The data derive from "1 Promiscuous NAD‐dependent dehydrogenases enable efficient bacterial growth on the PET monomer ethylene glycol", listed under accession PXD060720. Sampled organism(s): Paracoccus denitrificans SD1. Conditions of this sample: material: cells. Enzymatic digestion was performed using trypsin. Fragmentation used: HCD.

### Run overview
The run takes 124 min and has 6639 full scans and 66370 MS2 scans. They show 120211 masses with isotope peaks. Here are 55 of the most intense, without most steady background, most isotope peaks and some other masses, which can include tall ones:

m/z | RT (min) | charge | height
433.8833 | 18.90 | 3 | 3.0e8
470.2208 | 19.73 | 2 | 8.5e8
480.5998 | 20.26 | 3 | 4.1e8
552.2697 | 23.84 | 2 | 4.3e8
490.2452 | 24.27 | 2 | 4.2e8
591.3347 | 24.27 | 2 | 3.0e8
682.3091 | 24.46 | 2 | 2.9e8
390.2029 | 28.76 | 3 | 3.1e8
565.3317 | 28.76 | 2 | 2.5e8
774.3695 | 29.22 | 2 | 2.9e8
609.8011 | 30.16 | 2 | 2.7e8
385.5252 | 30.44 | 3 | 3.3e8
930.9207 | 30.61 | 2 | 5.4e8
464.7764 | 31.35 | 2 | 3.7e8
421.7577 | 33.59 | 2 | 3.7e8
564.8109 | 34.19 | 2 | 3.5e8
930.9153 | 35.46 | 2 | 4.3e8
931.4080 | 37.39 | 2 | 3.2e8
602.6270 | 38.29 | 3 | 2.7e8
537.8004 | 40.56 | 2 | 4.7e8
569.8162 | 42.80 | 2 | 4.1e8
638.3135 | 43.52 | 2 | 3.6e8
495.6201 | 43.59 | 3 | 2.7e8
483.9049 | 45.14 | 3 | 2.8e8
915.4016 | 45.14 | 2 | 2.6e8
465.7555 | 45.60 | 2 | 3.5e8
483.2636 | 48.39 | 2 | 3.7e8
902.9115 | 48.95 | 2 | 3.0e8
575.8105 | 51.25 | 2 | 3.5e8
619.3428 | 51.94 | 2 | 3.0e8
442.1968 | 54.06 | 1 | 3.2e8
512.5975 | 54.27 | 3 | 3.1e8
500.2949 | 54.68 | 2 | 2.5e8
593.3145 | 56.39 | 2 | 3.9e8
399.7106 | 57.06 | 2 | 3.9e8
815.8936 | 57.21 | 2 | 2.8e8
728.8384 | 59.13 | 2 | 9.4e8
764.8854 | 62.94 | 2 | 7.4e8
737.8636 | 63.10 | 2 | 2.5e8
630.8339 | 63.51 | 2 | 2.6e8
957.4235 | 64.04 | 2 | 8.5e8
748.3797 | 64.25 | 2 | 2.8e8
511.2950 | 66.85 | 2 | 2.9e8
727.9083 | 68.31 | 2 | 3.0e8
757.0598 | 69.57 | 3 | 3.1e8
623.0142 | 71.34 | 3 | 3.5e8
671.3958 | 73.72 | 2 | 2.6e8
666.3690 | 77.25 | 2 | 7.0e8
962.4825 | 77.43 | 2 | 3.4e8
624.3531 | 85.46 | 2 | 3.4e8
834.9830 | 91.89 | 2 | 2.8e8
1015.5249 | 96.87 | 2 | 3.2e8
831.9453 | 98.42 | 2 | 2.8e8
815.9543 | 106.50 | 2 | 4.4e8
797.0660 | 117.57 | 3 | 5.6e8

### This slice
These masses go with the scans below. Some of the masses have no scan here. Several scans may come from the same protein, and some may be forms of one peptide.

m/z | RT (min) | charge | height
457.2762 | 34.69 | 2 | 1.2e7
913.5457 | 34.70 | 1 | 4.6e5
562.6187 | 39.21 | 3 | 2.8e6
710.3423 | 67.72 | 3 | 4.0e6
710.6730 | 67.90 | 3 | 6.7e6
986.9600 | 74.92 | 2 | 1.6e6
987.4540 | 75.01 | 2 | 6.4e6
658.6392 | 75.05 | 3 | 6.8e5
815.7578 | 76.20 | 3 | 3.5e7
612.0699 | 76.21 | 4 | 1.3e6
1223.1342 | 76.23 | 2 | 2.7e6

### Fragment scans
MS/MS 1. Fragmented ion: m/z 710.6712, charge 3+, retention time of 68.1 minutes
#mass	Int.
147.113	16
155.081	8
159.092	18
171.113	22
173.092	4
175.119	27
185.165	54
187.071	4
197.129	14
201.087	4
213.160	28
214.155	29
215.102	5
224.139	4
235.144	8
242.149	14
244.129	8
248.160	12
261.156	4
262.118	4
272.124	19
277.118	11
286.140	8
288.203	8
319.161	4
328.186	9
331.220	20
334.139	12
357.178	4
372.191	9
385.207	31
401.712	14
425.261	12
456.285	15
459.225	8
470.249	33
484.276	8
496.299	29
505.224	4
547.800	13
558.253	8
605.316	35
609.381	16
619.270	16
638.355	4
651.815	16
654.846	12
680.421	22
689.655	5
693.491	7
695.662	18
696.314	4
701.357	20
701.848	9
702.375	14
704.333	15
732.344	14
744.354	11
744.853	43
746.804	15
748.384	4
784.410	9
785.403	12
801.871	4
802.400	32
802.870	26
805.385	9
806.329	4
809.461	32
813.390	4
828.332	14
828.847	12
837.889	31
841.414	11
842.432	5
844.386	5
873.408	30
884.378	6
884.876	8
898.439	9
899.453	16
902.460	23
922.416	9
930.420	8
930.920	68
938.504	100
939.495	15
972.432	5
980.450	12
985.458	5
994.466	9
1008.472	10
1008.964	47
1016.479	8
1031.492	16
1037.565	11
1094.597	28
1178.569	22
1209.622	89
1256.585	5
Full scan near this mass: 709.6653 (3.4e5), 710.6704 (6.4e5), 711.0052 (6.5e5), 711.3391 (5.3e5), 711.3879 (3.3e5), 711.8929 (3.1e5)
Hits:
- LGVDAADWWQAN[Deamidated]GAEVDRR (confidence 98%)
From: Glycine oxidase (Pden_0041, A1AY14)
Labelled peaks:
ion	m/z
imm. W	159.092
b2	171.113
y1	175.119
int GVD	272.124
int VDA	286.140
y2	331.220
int VDAA	357.178
b4	385.207
y7^2	401.712
y8^2	459.225
y11^2	651.815
y12^2	744.853
y7-H2O	784.410
y14^2	837.889
y15^2	873.408
y16^2	930.920
y17^2	980.450
y18^2	1008.964

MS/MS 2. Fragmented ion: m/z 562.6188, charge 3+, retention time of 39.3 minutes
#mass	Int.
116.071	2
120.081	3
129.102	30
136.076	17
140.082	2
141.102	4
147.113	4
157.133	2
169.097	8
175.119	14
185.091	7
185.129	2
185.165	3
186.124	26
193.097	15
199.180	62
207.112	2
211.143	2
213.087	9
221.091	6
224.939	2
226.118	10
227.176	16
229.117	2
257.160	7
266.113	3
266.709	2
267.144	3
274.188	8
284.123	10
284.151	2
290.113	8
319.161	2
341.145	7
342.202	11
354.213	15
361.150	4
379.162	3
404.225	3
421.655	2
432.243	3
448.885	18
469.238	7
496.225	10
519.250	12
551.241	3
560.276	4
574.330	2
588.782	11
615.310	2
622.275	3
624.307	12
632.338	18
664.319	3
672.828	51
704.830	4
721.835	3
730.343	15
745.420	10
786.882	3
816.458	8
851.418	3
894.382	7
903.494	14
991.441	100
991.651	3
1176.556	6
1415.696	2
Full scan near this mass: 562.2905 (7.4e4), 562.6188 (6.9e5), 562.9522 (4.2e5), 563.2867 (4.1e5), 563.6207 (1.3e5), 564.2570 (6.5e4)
Hits:
- IIDPAGKPGSQACSWR (confidence 90%)
From: Glycine oxidase (Pden_0041, A1AY14)
Labelled peaks:
ion	m/z
int PA-CO	141.102
int PA	169.097
y1	175.119
int DP-CO	185.091
int GK	186.124
a2	199.180
int DP	213.087
int PAG	226.118
b2	227.176
int ID	229.117
int AGK	257.160
int DPA	284.123
int DPAG	341.145
b3	342.202
int PAGK	354.213
y13^3	448.885
y9^2	496.225
y4	551.241
y10^2	560.276
y11^2	588.782
y5	622.275
y12^2	624.307
y13-NH3^2	664.319
y13^2	672.828
y14-NH3^2	721.835
y14^2	730.343
y15^2	786.882
y8	894.382
y9	991.441
y11	1176.556

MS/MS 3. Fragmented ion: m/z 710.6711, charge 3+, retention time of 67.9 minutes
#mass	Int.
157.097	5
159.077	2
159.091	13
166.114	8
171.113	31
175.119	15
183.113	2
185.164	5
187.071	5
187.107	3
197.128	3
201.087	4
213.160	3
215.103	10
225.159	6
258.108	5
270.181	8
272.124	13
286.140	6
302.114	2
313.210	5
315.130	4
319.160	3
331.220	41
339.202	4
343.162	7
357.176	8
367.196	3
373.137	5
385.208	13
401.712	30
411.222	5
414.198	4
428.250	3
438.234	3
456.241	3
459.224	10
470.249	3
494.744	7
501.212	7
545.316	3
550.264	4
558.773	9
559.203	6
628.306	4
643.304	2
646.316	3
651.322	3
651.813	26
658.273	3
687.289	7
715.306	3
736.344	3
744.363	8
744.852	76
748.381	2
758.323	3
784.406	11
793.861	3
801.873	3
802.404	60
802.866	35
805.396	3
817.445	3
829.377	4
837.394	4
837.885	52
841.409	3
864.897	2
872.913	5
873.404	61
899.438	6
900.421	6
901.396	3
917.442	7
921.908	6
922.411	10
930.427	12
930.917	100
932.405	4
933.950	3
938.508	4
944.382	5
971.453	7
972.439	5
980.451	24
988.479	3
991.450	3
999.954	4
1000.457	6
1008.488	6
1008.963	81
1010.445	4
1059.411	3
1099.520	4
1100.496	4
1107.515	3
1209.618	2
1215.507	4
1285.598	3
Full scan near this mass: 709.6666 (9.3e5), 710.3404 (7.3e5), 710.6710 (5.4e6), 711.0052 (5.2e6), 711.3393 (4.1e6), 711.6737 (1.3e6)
Same precursor as scan 1 and at about the same time. Recurring here: that scan's y8^2, y11^2, y12^2, y14^2, y15^2, y16^2, y17^2 and y18^2.
Hits:
- LGVDAADWWQAN[Deamidated]GAEVDRR (confidence 99%)
From: Glycine oxidase (Pden_0041, A1AY14)
Labelled peaks:
ion	m/z
int GV	157.097
int DA-CO	159.077
imm. W	159.091
y2^2	166.114
b2	171.113
y1	175.119
int DA	187.071
int VD-CO	187.107
int AE	201.087
int VD	215.103
int DAA	258.108
b3	270.181
int GVD	272.124
int VDA	286.140
int DW	302.114
y2-H2O	313.210
int QAN[Deamidated]	315.130
y2	331.220
int GVDA	343.162
int VDAA	357.176
b4-H2O	367.196
int DAAD	373.137
b4	385.208
y7^2	401.712
a5	428.250
b5-H2O	438.234
b5	456.241
y8^2	459.224
y9^2	494.744
int WQAN[Deamidated]	501.212
y4	545.316
y10-NH3^2	550.264
y10^2	558.773
y11-NH3^2	643.304
y11^2	651.813
y12-NH3^2	736.344
y12^2	744.852
y7-H2O	784.406
y14-NH3^2	829.377
y14^2	837.885
y15-NH3^2	864.897
y15^2	873.404
y8-H2O	899.438
y8-NH3	900.421
y8	917.442
y16-H2O^2	921.908
y16-NH3^2	922.411
y16^2	930.917
y9-NH3	971.453
y17^2	980.451
y9	988.479
y18-H2O^2	999.954
y18-NH3^2	1000.457
y18^2	1008.963
y10-NH3	1099.520
y11-NH3	1285.598

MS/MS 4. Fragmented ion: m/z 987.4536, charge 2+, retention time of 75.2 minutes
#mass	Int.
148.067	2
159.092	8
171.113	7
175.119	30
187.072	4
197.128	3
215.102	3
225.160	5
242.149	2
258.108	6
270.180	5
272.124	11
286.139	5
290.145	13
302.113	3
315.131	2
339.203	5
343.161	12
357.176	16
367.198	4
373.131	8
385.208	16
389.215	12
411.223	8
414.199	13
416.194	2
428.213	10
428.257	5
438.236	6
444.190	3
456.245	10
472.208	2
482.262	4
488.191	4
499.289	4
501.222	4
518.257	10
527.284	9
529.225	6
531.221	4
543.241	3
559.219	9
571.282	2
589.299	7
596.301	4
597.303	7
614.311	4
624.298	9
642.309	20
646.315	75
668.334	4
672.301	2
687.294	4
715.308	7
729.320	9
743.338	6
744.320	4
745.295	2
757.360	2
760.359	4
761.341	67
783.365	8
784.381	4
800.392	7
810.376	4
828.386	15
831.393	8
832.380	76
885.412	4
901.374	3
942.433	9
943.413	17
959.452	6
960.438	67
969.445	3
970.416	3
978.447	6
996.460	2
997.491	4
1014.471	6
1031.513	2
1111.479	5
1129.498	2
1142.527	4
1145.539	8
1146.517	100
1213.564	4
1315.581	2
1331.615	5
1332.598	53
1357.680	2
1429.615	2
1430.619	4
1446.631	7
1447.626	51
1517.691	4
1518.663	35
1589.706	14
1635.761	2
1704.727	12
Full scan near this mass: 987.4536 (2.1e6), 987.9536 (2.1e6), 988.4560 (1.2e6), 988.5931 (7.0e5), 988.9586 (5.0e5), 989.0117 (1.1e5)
Compared with scan 3, this peptide measures about 156.10 Da lighter. Recurring here: scan 3's b2, b3, b4, b5 and y1. Moved by the same mass: scan 3's y4 to 389.215 (y3 here), y8 to 761.341 (y7 here), y9 to 832.380 (y8 here).
Hits:
- LGVDAADWWQAN[Deamidated]GAEVDR (confidence 99%)
From: Glycine oxidase (Pden_0041, A1AY14)
Labelled peaks:
ion	m/z
imm. W	159.092
b2	171.113
y1	175.119
int DA	187.072
int VD	215.102
int DAA	258.108
b3	270.180
int GVD	272.124
int VDA	286.139
y2	290.145
int DW	302.113
int QAN[Deamidated]	315.131
int GVDA	343.161
int VDAA	357.176
b4-H2O	367.198
b4	385.208
y3	389.215
b5-H2O	438.236
int AADW	444.190
b5	456.245
y9-NH3^2	472.208
int DWW	488.191
a6	499.289
int WWQ	501.222
y4	518.257
b6	527.284
y5-H2O	571.282
y5	589.299
a7	614.311
b7-H2O	624.298
b7	642.309
y6	646.315
y12-H2O^2	715.308
y7-H2O	743.338
y7-NH3	744.320
y7	761.341
a8	800.392
b8-H2O	810.376
b8	828.386
y8	832.380
y9-H2O	942.433
y9-NH3	943.413
y9	960.438
precursor-H2O^2	978.447
b9-H2O	996.460
b9	1014.471
y10-NH3	1129.498
b10	1142.527
y10	1146.517
b11	1213.564
y11-NH3	1315.581
y11	1332.598
y12-H2O	1429.615
y12	1447.626
y13	1518.663
y14	1589.706
y15	1704.727

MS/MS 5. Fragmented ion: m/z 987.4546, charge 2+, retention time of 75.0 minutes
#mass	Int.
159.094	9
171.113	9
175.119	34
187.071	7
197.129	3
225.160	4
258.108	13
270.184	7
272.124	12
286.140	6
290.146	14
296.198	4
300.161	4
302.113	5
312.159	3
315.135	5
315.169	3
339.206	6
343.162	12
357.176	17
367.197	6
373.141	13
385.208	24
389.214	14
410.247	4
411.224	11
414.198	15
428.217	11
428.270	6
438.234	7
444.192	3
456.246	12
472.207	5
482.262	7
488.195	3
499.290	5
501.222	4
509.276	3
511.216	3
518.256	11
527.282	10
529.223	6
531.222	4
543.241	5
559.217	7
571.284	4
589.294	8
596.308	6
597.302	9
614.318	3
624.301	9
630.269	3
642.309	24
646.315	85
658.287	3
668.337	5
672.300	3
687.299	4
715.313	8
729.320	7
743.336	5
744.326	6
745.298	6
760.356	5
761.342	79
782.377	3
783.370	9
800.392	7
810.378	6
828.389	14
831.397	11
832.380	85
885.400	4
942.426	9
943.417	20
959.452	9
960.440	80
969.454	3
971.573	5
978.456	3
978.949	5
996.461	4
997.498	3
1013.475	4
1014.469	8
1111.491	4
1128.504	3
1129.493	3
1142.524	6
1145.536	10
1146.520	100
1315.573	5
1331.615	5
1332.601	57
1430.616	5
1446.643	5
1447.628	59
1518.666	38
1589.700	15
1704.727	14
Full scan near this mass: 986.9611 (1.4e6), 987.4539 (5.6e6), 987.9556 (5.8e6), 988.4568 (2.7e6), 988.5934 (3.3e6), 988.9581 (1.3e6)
Same precursor as scan 4 and at about the same time. The peaks in common include scan 4's y8, y9, y10, y11, y12, y13, y14 and y15.
Hits:
- LGVDAADWWQAN[Deamidated]GAEVDR (confidence 99%)
From: Glycine oxidase (Pden_0041, A1AY14)
Labelled peaks:
ion	m/z
imm. W	159.094
b2	171.113
y1	175.119
int DA	187.071
int DAA	258.108
b3	270.184
int GVD	272.124
int VDA	286.140
y2	290.146
int DW	302.113
int GVDA	343.162
int VDAA	357.176
b4-H2O	367.197
b4	385.208
y3	389.214
b5-H2O	438.234
b5	456.246
y9-NH3^2	472.207
int DWW	488.195
a6	499.290
int WWQ	501.222
b6-H2O	509.276
y4	518.256
b6	527.282
y5-H2O	571.284
y5	589.294
a7	614.318
b7-H2O	624.301
b7	642.309
y6	646.315
y11-NH3^2	658.287
y12-H2O^2	715.313
y7-H2O	743.336
y7	761.342
a8	800.392
b8-H2O	810.378
b8	828.389
y8	832.380
y9-H2O	942.426
y9-NH3	943.417
y9	960.440
precursor-H2O^2	978.456
precursor-NH3^2	978.949
b9-H2O	996.461
b9	1014.469
y10-H2O	1128.504
y10-NH3	1129.493
b10	1142.524
y10	1146.520
y11-NH3	1315.573
y11	1332.601
y12	1447.628
y13	1518.666
y14	1589.700
y15	1704.727

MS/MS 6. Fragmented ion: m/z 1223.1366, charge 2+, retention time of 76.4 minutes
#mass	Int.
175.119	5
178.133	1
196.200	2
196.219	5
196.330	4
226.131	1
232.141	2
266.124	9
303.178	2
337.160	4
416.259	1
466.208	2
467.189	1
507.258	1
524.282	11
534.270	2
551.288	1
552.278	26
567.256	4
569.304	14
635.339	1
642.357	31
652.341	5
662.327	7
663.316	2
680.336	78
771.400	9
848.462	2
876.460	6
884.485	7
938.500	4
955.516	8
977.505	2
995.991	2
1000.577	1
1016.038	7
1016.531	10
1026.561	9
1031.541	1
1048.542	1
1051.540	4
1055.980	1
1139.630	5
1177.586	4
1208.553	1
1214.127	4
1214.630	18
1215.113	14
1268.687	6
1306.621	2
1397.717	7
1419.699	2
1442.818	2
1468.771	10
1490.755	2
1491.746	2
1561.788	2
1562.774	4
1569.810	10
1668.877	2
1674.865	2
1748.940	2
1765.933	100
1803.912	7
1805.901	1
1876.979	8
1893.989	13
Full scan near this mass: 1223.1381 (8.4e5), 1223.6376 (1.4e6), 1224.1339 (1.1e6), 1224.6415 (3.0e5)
Hits:
- LTEAHQPVTAEEIAALEPELAGR (confidence 99%)
From: Glycine oxidase (Pden_0041, A1AY14)
Labelled peaks:
ion	m/z
y1	175.119
y2	232.141
int HQ	266.124
y3	303.178
int AHQ	337.160
y4	416.259
a5	524.282
b5-H2O	534.270
b5	552.278
y6	642.357
a6	652.341
b6-H2O	662.327
b6-NH3	663.316
b6	680.336
y7	771.400
a8	848.462
b8	876.460
y8	884.485
y9-NH3	938.500
y9	955.516
b9	977.505
y19^2	1016.038
y19^2 iso1	1016.531
y10	1026.561
b10	1048.542
y20^2	1051.540
y11	1139.630
b11	1177.586
precursor-H2O^2	1214.127
precursor-NH3^2	1214.630
y12	1268.687
b12	1306.621
y13	1397.717
b13	1419.699
y14	1468.771
b14	1490.755
b14 iso1	1491.746
b15	1561.788
y15	1569.810
y16	1668.877
b16	1674.865
y17	1765.933
b17	1803.912
y18-NH3	1876.979
y18	1893.989

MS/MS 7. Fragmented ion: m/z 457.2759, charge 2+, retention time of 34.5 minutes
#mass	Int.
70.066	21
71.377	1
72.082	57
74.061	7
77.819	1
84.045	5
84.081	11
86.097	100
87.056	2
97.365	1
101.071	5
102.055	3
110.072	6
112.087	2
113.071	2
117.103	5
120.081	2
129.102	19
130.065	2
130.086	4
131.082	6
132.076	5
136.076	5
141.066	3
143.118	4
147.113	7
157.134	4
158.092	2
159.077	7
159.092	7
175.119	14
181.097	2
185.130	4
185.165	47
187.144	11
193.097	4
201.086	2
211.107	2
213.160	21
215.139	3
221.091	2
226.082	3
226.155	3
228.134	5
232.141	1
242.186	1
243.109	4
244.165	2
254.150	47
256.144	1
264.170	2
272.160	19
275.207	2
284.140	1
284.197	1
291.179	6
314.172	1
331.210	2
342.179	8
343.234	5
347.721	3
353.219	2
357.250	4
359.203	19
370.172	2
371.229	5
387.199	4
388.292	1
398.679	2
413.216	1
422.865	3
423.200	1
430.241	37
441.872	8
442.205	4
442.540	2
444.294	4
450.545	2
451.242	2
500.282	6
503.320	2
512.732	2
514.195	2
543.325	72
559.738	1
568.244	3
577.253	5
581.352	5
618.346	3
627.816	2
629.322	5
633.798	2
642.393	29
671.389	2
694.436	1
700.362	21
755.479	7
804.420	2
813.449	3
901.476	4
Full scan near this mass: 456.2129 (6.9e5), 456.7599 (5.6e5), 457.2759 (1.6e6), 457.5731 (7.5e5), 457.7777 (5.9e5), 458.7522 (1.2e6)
Hits:
- GTLVLAPSR (confidence 99%)
From: Glycine oxidase (Pden_0041, A1AY14)
Labelled peaks:
ion	m/z
imm. P	70.066
imm. V	72.082
imm. T	74.061
imm. L/I	86.097
imm. R-NH3	112.087
a2	131.082
b2-H2O	141.066
int LA-CO	157.134
y1-NH3	158.092
b2	159.077
y1	175.119
int LA	185.130
int LV-CO	185.165
int TL-CO	187.144
int LV	213.160
int TL	215.139
a3	244.165
b3-H2O	254.150
b3	272.160
int VLA	284.197
y3-NH3	342.179
a4	343.234
b4-H2O	353.219
y3	359.203
b4	371.229
y4-NH3	413.216
y4	430.241
y5	543.325
y6	642.393
y7	755.479

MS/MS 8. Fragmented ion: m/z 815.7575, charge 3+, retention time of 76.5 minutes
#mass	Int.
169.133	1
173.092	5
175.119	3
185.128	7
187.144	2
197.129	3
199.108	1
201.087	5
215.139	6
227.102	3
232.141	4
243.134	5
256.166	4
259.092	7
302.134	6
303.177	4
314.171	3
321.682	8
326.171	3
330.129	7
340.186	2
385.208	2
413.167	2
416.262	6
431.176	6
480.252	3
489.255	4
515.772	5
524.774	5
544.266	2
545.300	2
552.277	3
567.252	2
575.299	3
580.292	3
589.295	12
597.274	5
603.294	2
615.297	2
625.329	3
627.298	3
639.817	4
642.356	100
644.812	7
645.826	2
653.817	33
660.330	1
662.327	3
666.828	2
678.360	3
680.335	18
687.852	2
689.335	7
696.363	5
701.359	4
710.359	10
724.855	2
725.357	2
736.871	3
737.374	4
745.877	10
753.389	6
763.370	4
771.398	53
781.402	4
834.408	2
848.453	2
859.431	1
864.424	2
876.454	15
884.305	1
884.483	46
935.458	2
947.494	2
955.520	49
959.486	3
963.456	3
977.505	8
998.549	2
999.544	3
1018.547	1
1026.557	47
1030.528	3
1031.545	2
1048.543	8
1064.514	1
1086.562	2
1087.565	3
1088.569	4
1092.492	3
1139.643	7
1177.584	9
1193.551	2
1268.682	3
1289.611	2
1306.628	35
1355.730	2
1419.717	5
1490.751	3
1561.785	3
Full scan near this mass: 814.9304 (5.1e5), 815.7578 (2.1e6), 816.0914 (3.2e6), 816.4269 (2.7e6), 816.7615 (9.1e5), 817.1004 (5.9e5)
Same neutral mass as scan 6, at another charge and at about the same time. Shared peaks include that scan's y4, y6, y7, y8, y9, y10, y11 and y12.
Hits:
- LTEAHQPVTAEEIAALEPELAGR (confidence 99%)
From: Glycine oxidase (Pden_0041, A1AY14)
Labelled peaks:
ion	m/z
int TA	173.092
y1	175.119
int IA	185.128
a2	187.144
b2-H2O	197.129
int EP-CO	199.108
int EA	201.087
b2	215.139
int EP	227.102
y2	232.141
int EI	243.134
int IAA	256.166
int EE	259.092
int TEA	302.134
y3	303.177
int EIA	314.171
y6^2	321.682
b3-H2O	326.171
int AEE	330.129
int LEP	340.186
int EIAA	385.208
y4	416.262
int TAEE	431.176
b9-H2O^2	480.252
b9^2	489.255
b10-H2O^2	515.772
b10^2	524.774
y5	545.300
b5	552.277
b11-H2O^2	580.292
b11^2	589.295
y6-NH3	625.329
int PVTAEE	627.298
y6	642.356
b12-H2O^2	644.812
b12^2	653.817
b6-H2O	662.327
b6	680.335
b13-H2O^2	701.359
b13^2	710.359
b14-H2O^2	736.871
b14-H2O^2 iso1	737.374
b14^2	745.877
y7-H2O	753.389
y7	771.398
b15^2	781.402
b8-NH3	859.431
b8	876.454
y8	884.483
y18^2	947.494
y9	955.520
b9-H2O	959.486
b9	977.505
y10	1026.557
b10-H2O	1030.528
b10	1048.543
y11	1139.643
b11	1177.584
y12	1268.682
b12-NH3	1289.611
b12	1306.628
b13	1419.717
b14	1490.751
b15	1561.785

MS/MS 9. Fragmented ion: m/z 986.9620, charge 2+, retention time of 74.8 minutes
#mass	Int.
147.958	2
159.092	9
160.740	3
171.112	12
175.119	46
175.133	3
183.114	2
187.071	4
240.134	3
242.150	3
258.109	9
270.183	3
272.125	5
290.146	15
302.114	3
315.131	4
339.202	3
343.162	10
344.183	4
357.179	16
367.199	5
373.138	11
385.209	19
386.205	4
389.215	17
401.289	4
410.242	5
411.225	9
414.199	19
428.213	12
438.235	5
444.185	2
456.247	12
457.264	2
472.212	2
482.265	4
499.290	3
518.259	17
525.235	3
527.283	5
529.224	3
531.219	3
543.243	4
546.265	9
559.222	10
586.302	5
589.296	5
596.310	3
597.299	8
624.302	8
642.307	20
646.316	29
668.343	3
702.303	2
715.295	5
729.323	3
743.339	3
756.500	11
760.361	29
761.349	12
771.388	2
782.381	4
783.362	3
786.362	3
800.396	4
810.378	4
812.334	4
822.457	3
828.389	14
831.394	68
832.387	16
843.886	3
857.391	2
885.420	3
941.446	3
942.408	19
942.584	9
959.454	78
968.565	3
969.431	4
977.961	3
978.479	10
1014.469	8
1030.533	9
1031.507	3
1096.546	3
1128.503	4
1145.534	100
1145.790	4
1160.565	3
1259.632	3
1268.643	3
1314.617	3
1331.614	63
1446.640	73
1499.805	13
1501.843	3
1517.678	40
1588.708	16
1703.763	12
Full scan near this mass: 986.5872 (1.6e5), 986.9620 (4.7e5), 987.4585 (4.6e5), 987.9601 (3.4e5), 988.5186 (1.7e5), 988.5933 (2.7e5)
Relative to scan 4, this peptide measures about 0.98 Da lighter. The peaks in common include that scan's b8, b9, y1, y2, y3, y4, y5 and y6. Moved by the same mass: scan 4's y7 to 760.361, y8 to 831.394, y9 to 959.454, y10 to 1145.534, y11 to 1331.614.
Hits:
- LGVDAADWWQANGAEVDR (confidence 99%)
From: Glycine oxidase (Pden_0041, A1AY14)
Labelled peaks:
ion	m/z
imm. W	159.092
b2	171.112
y1	175.119
int DA	187.071
int DAA	258.109
b3	270.183
int GVD	272.125
y2	290.146
int DW	302.114
int GVDA	343.162
int VDAA	357.179
b4-H2O	367.199
int DAAD	373.138
b4	385.209
y3	389.215
b5-H2O	438.235
int AADW	444.185
b5	456.247
a6	499.290
y4	518.259
b6	527.283
y5	589.296
b7-H2O	624.302
b7	642.307
y6	646.316
y7-NH3	743.339
y7	760.361
a8	800.396
b8-H2O	810.378
b8	828.389
y8	831.394
y9-H2O	941.446
y9	959.454
precursor-H2O^2	977.961
b9	1014.469
y10-NH3	1128.503
y10	1145.534
y11	1331.614
y12	1446.640
y13	1517.678
y14	1588.708
y15	1703.763

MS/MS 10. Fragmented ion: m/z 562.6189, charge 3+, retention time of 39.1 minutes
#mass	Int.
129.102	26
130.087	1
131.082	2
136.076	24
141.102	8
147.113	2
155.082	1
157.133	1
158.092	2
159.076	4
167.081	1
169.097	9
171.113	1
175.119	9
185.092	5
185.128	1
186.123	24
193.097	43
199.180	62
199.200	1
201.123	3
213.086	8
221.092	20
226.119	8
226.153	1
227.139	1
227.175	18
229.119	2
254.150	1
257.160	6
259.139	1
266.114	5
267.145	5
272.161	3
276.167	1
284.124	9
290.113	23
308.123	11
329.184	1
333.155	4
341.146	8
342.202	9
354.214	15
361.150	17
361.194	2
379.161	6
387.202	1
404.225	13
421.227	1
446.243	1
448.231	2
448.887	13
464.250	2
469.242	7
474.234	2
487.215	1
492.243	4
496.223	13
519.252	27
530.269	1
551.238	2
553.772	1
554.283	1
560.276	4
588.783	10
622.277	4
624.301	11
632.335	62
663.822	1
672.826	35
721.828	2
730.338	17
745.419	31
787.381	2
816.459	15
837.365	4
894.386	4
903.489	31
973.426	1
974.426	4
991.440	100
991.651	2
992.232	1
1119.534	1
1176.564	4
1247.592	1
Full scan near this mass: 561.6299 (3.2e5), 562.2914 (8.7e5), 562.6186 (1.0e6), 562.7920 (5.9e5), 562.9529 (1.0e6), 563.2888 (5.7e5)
The same precursor as scan 2 and at about the same time. The peaks in common include scan 2's y9^2, y10^2, y11, y11^2, y12^2, y13^2, y13^3 and y14^2.
Hits:
- IIDPAGKPGSQACSWR (confidence 90%)
From: Glycine oxidase (Pden_0041, A1AY14)
Labelled peaks:
ion	m/z
y1-NH3	158.092
y1	175.119
a2	199.180
int PAG	226.119
b2	227.175
int AGK	257.160
int DPA	284.124
int DPAG	341.146
b3	342.202
int PAGK	354.214
y2	361.194
y3	448.231
y13^3	448.887
y9-H2O^2	487.215
y9^2	496.223
y4	551.238
y10^2	560.276
y11^2	588.783
y5	622.277
y12^2	624.301
y13-H2O^2	663.822
y13^2	672.826
y14-NH3^2	721.828
y14^2	730.338
y7	837.365
y8	894.386
y9-H2O	973.426
y9	991.440
y10	1119.534
y11	1176.564
y12	1247.592

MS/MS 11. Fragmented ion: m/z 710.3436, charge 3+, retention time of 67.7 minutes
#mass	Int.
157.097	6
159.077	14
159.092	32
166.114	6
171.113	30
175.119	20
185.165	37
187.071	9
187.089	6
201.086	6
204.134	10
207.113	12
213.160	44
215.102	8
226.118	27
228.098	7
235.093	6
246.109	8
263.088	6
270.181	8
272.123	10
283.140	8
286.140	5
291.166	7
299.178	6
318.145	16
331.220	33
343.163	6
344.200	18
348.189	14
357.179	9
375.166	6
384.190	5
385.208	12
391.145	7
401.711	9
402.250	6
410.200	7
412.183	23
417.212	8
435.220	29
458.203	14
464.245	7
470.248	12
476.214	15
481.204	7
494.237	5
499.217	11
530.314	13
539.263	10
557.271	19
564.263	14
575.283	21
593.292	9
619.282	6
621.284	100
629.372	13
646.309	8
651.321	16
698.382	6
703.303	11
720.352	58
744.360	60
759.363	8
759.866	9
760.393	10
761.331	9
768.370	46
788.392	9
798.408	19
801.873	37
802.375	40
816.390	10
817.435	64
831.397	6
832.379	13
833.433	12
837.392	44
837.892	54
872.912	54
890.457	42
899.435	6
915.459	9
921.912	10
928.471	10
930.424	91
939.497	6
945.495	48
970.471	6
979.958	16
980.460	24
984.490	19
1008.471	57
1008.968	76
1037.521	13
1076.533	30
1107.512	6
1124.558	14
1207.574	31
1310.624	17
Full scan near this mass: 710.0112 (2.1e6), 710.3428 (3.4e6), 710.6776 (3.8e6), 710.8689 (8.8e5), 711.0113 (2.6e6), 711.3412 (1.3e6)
Compared with scan 3, the neutral mass is about 0.98 Da lighter. Shared peaks include that scan's b2, b3, b4, y1, y2, y2^2 and y7^2. Moved by the same mass, divided by the ion's charge: scan 3's y11^2 to 651.321, y12^2 to 744.360, y14^2 to 837.392, y15^2 to 872.912, y16^2 to 930.424.
Hits:
- LGVDAADWWQANGAEVDRR (confidence 99%)
From: Glycine oxidase (Pden_0041, A1AY14)
Labelled peaks:
ion	m/z
imm. W	159.092
y2^2	166.114
b2	171.113
y1	175.119
b3	270.181
int GVD	272.123
int VDA	286.140
y2	331.220
int GVDA	343.163
int VDAA	357.179
b4	385.208
y7^2	401.711
y11^2	651.321
y12^2	744.360
y13^2	801.873
y13^2 iso1	802.375
y14^2	837.392
y14^2 iso1	837.892
y15^2	872.912
y8-NH3	899.435
y16-NH3^2	921.912
y16^2	930.424
y9-NH3	970.471
y17^2	979.958
y17^2 iso1	980.460
y18^2	1008.471
y18^2 iso1	1008.968

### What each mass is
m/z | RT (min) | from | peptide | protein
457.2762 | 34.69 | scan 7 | GTLVLAPSR | Glycine oxidase (A1AY14)
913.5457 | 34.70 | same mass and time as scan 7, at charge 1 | GTLVLAPSR | Glycine oxidase (A1AY14)
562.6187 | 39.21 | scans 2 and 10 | IIDPAGKPGSQACSWR | Glycine oxidase (A1AY14)
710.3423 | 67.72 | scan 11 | LGVDAADWWQANGAEVDRR | Glycine oxidase (A1AY14)
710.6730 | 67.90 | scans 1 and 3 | LGVDAADWWQAN[Deamidated]GAEVDRR | Glycine oxidase (A1AY14)
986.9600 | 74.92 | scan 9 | LGVDAADWWQANGAEVDR | Glycine oxidase (A1AY14)
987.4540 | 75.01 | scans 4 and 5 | LGVDAADWWQAN[Deamidated]GAEVDR | Glycine oxidase (A1AY14)
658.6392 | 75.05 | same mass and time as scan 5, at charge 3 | LGVDAADWWQAN[Deamidated]GAEVDR | Glycine oxidase (A1AY14)
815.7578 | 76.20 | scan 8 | LTEAHQPVTAEEIAALEPELAGR | Glycine oxidase (A1AY14)
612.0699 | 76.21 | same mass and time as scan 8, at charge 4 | LTEAHQPVTAEEIAALEPELAGR | Glycine oxidase (A1AY14)
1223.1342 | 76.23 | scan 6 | LTEAHQPVTAEEIAALEPELAGR | Glycine oxidase (A1AY14)

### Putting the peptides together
- Scans 1, 2, 3, 4, 5, 6, 7, 8, 9, 10 and 11: 5 peptides of Glycine oxidase (Pden_0041, A1AY14). These scans cover residues 29-44, 65-92 and 103-125 of its 325 residues.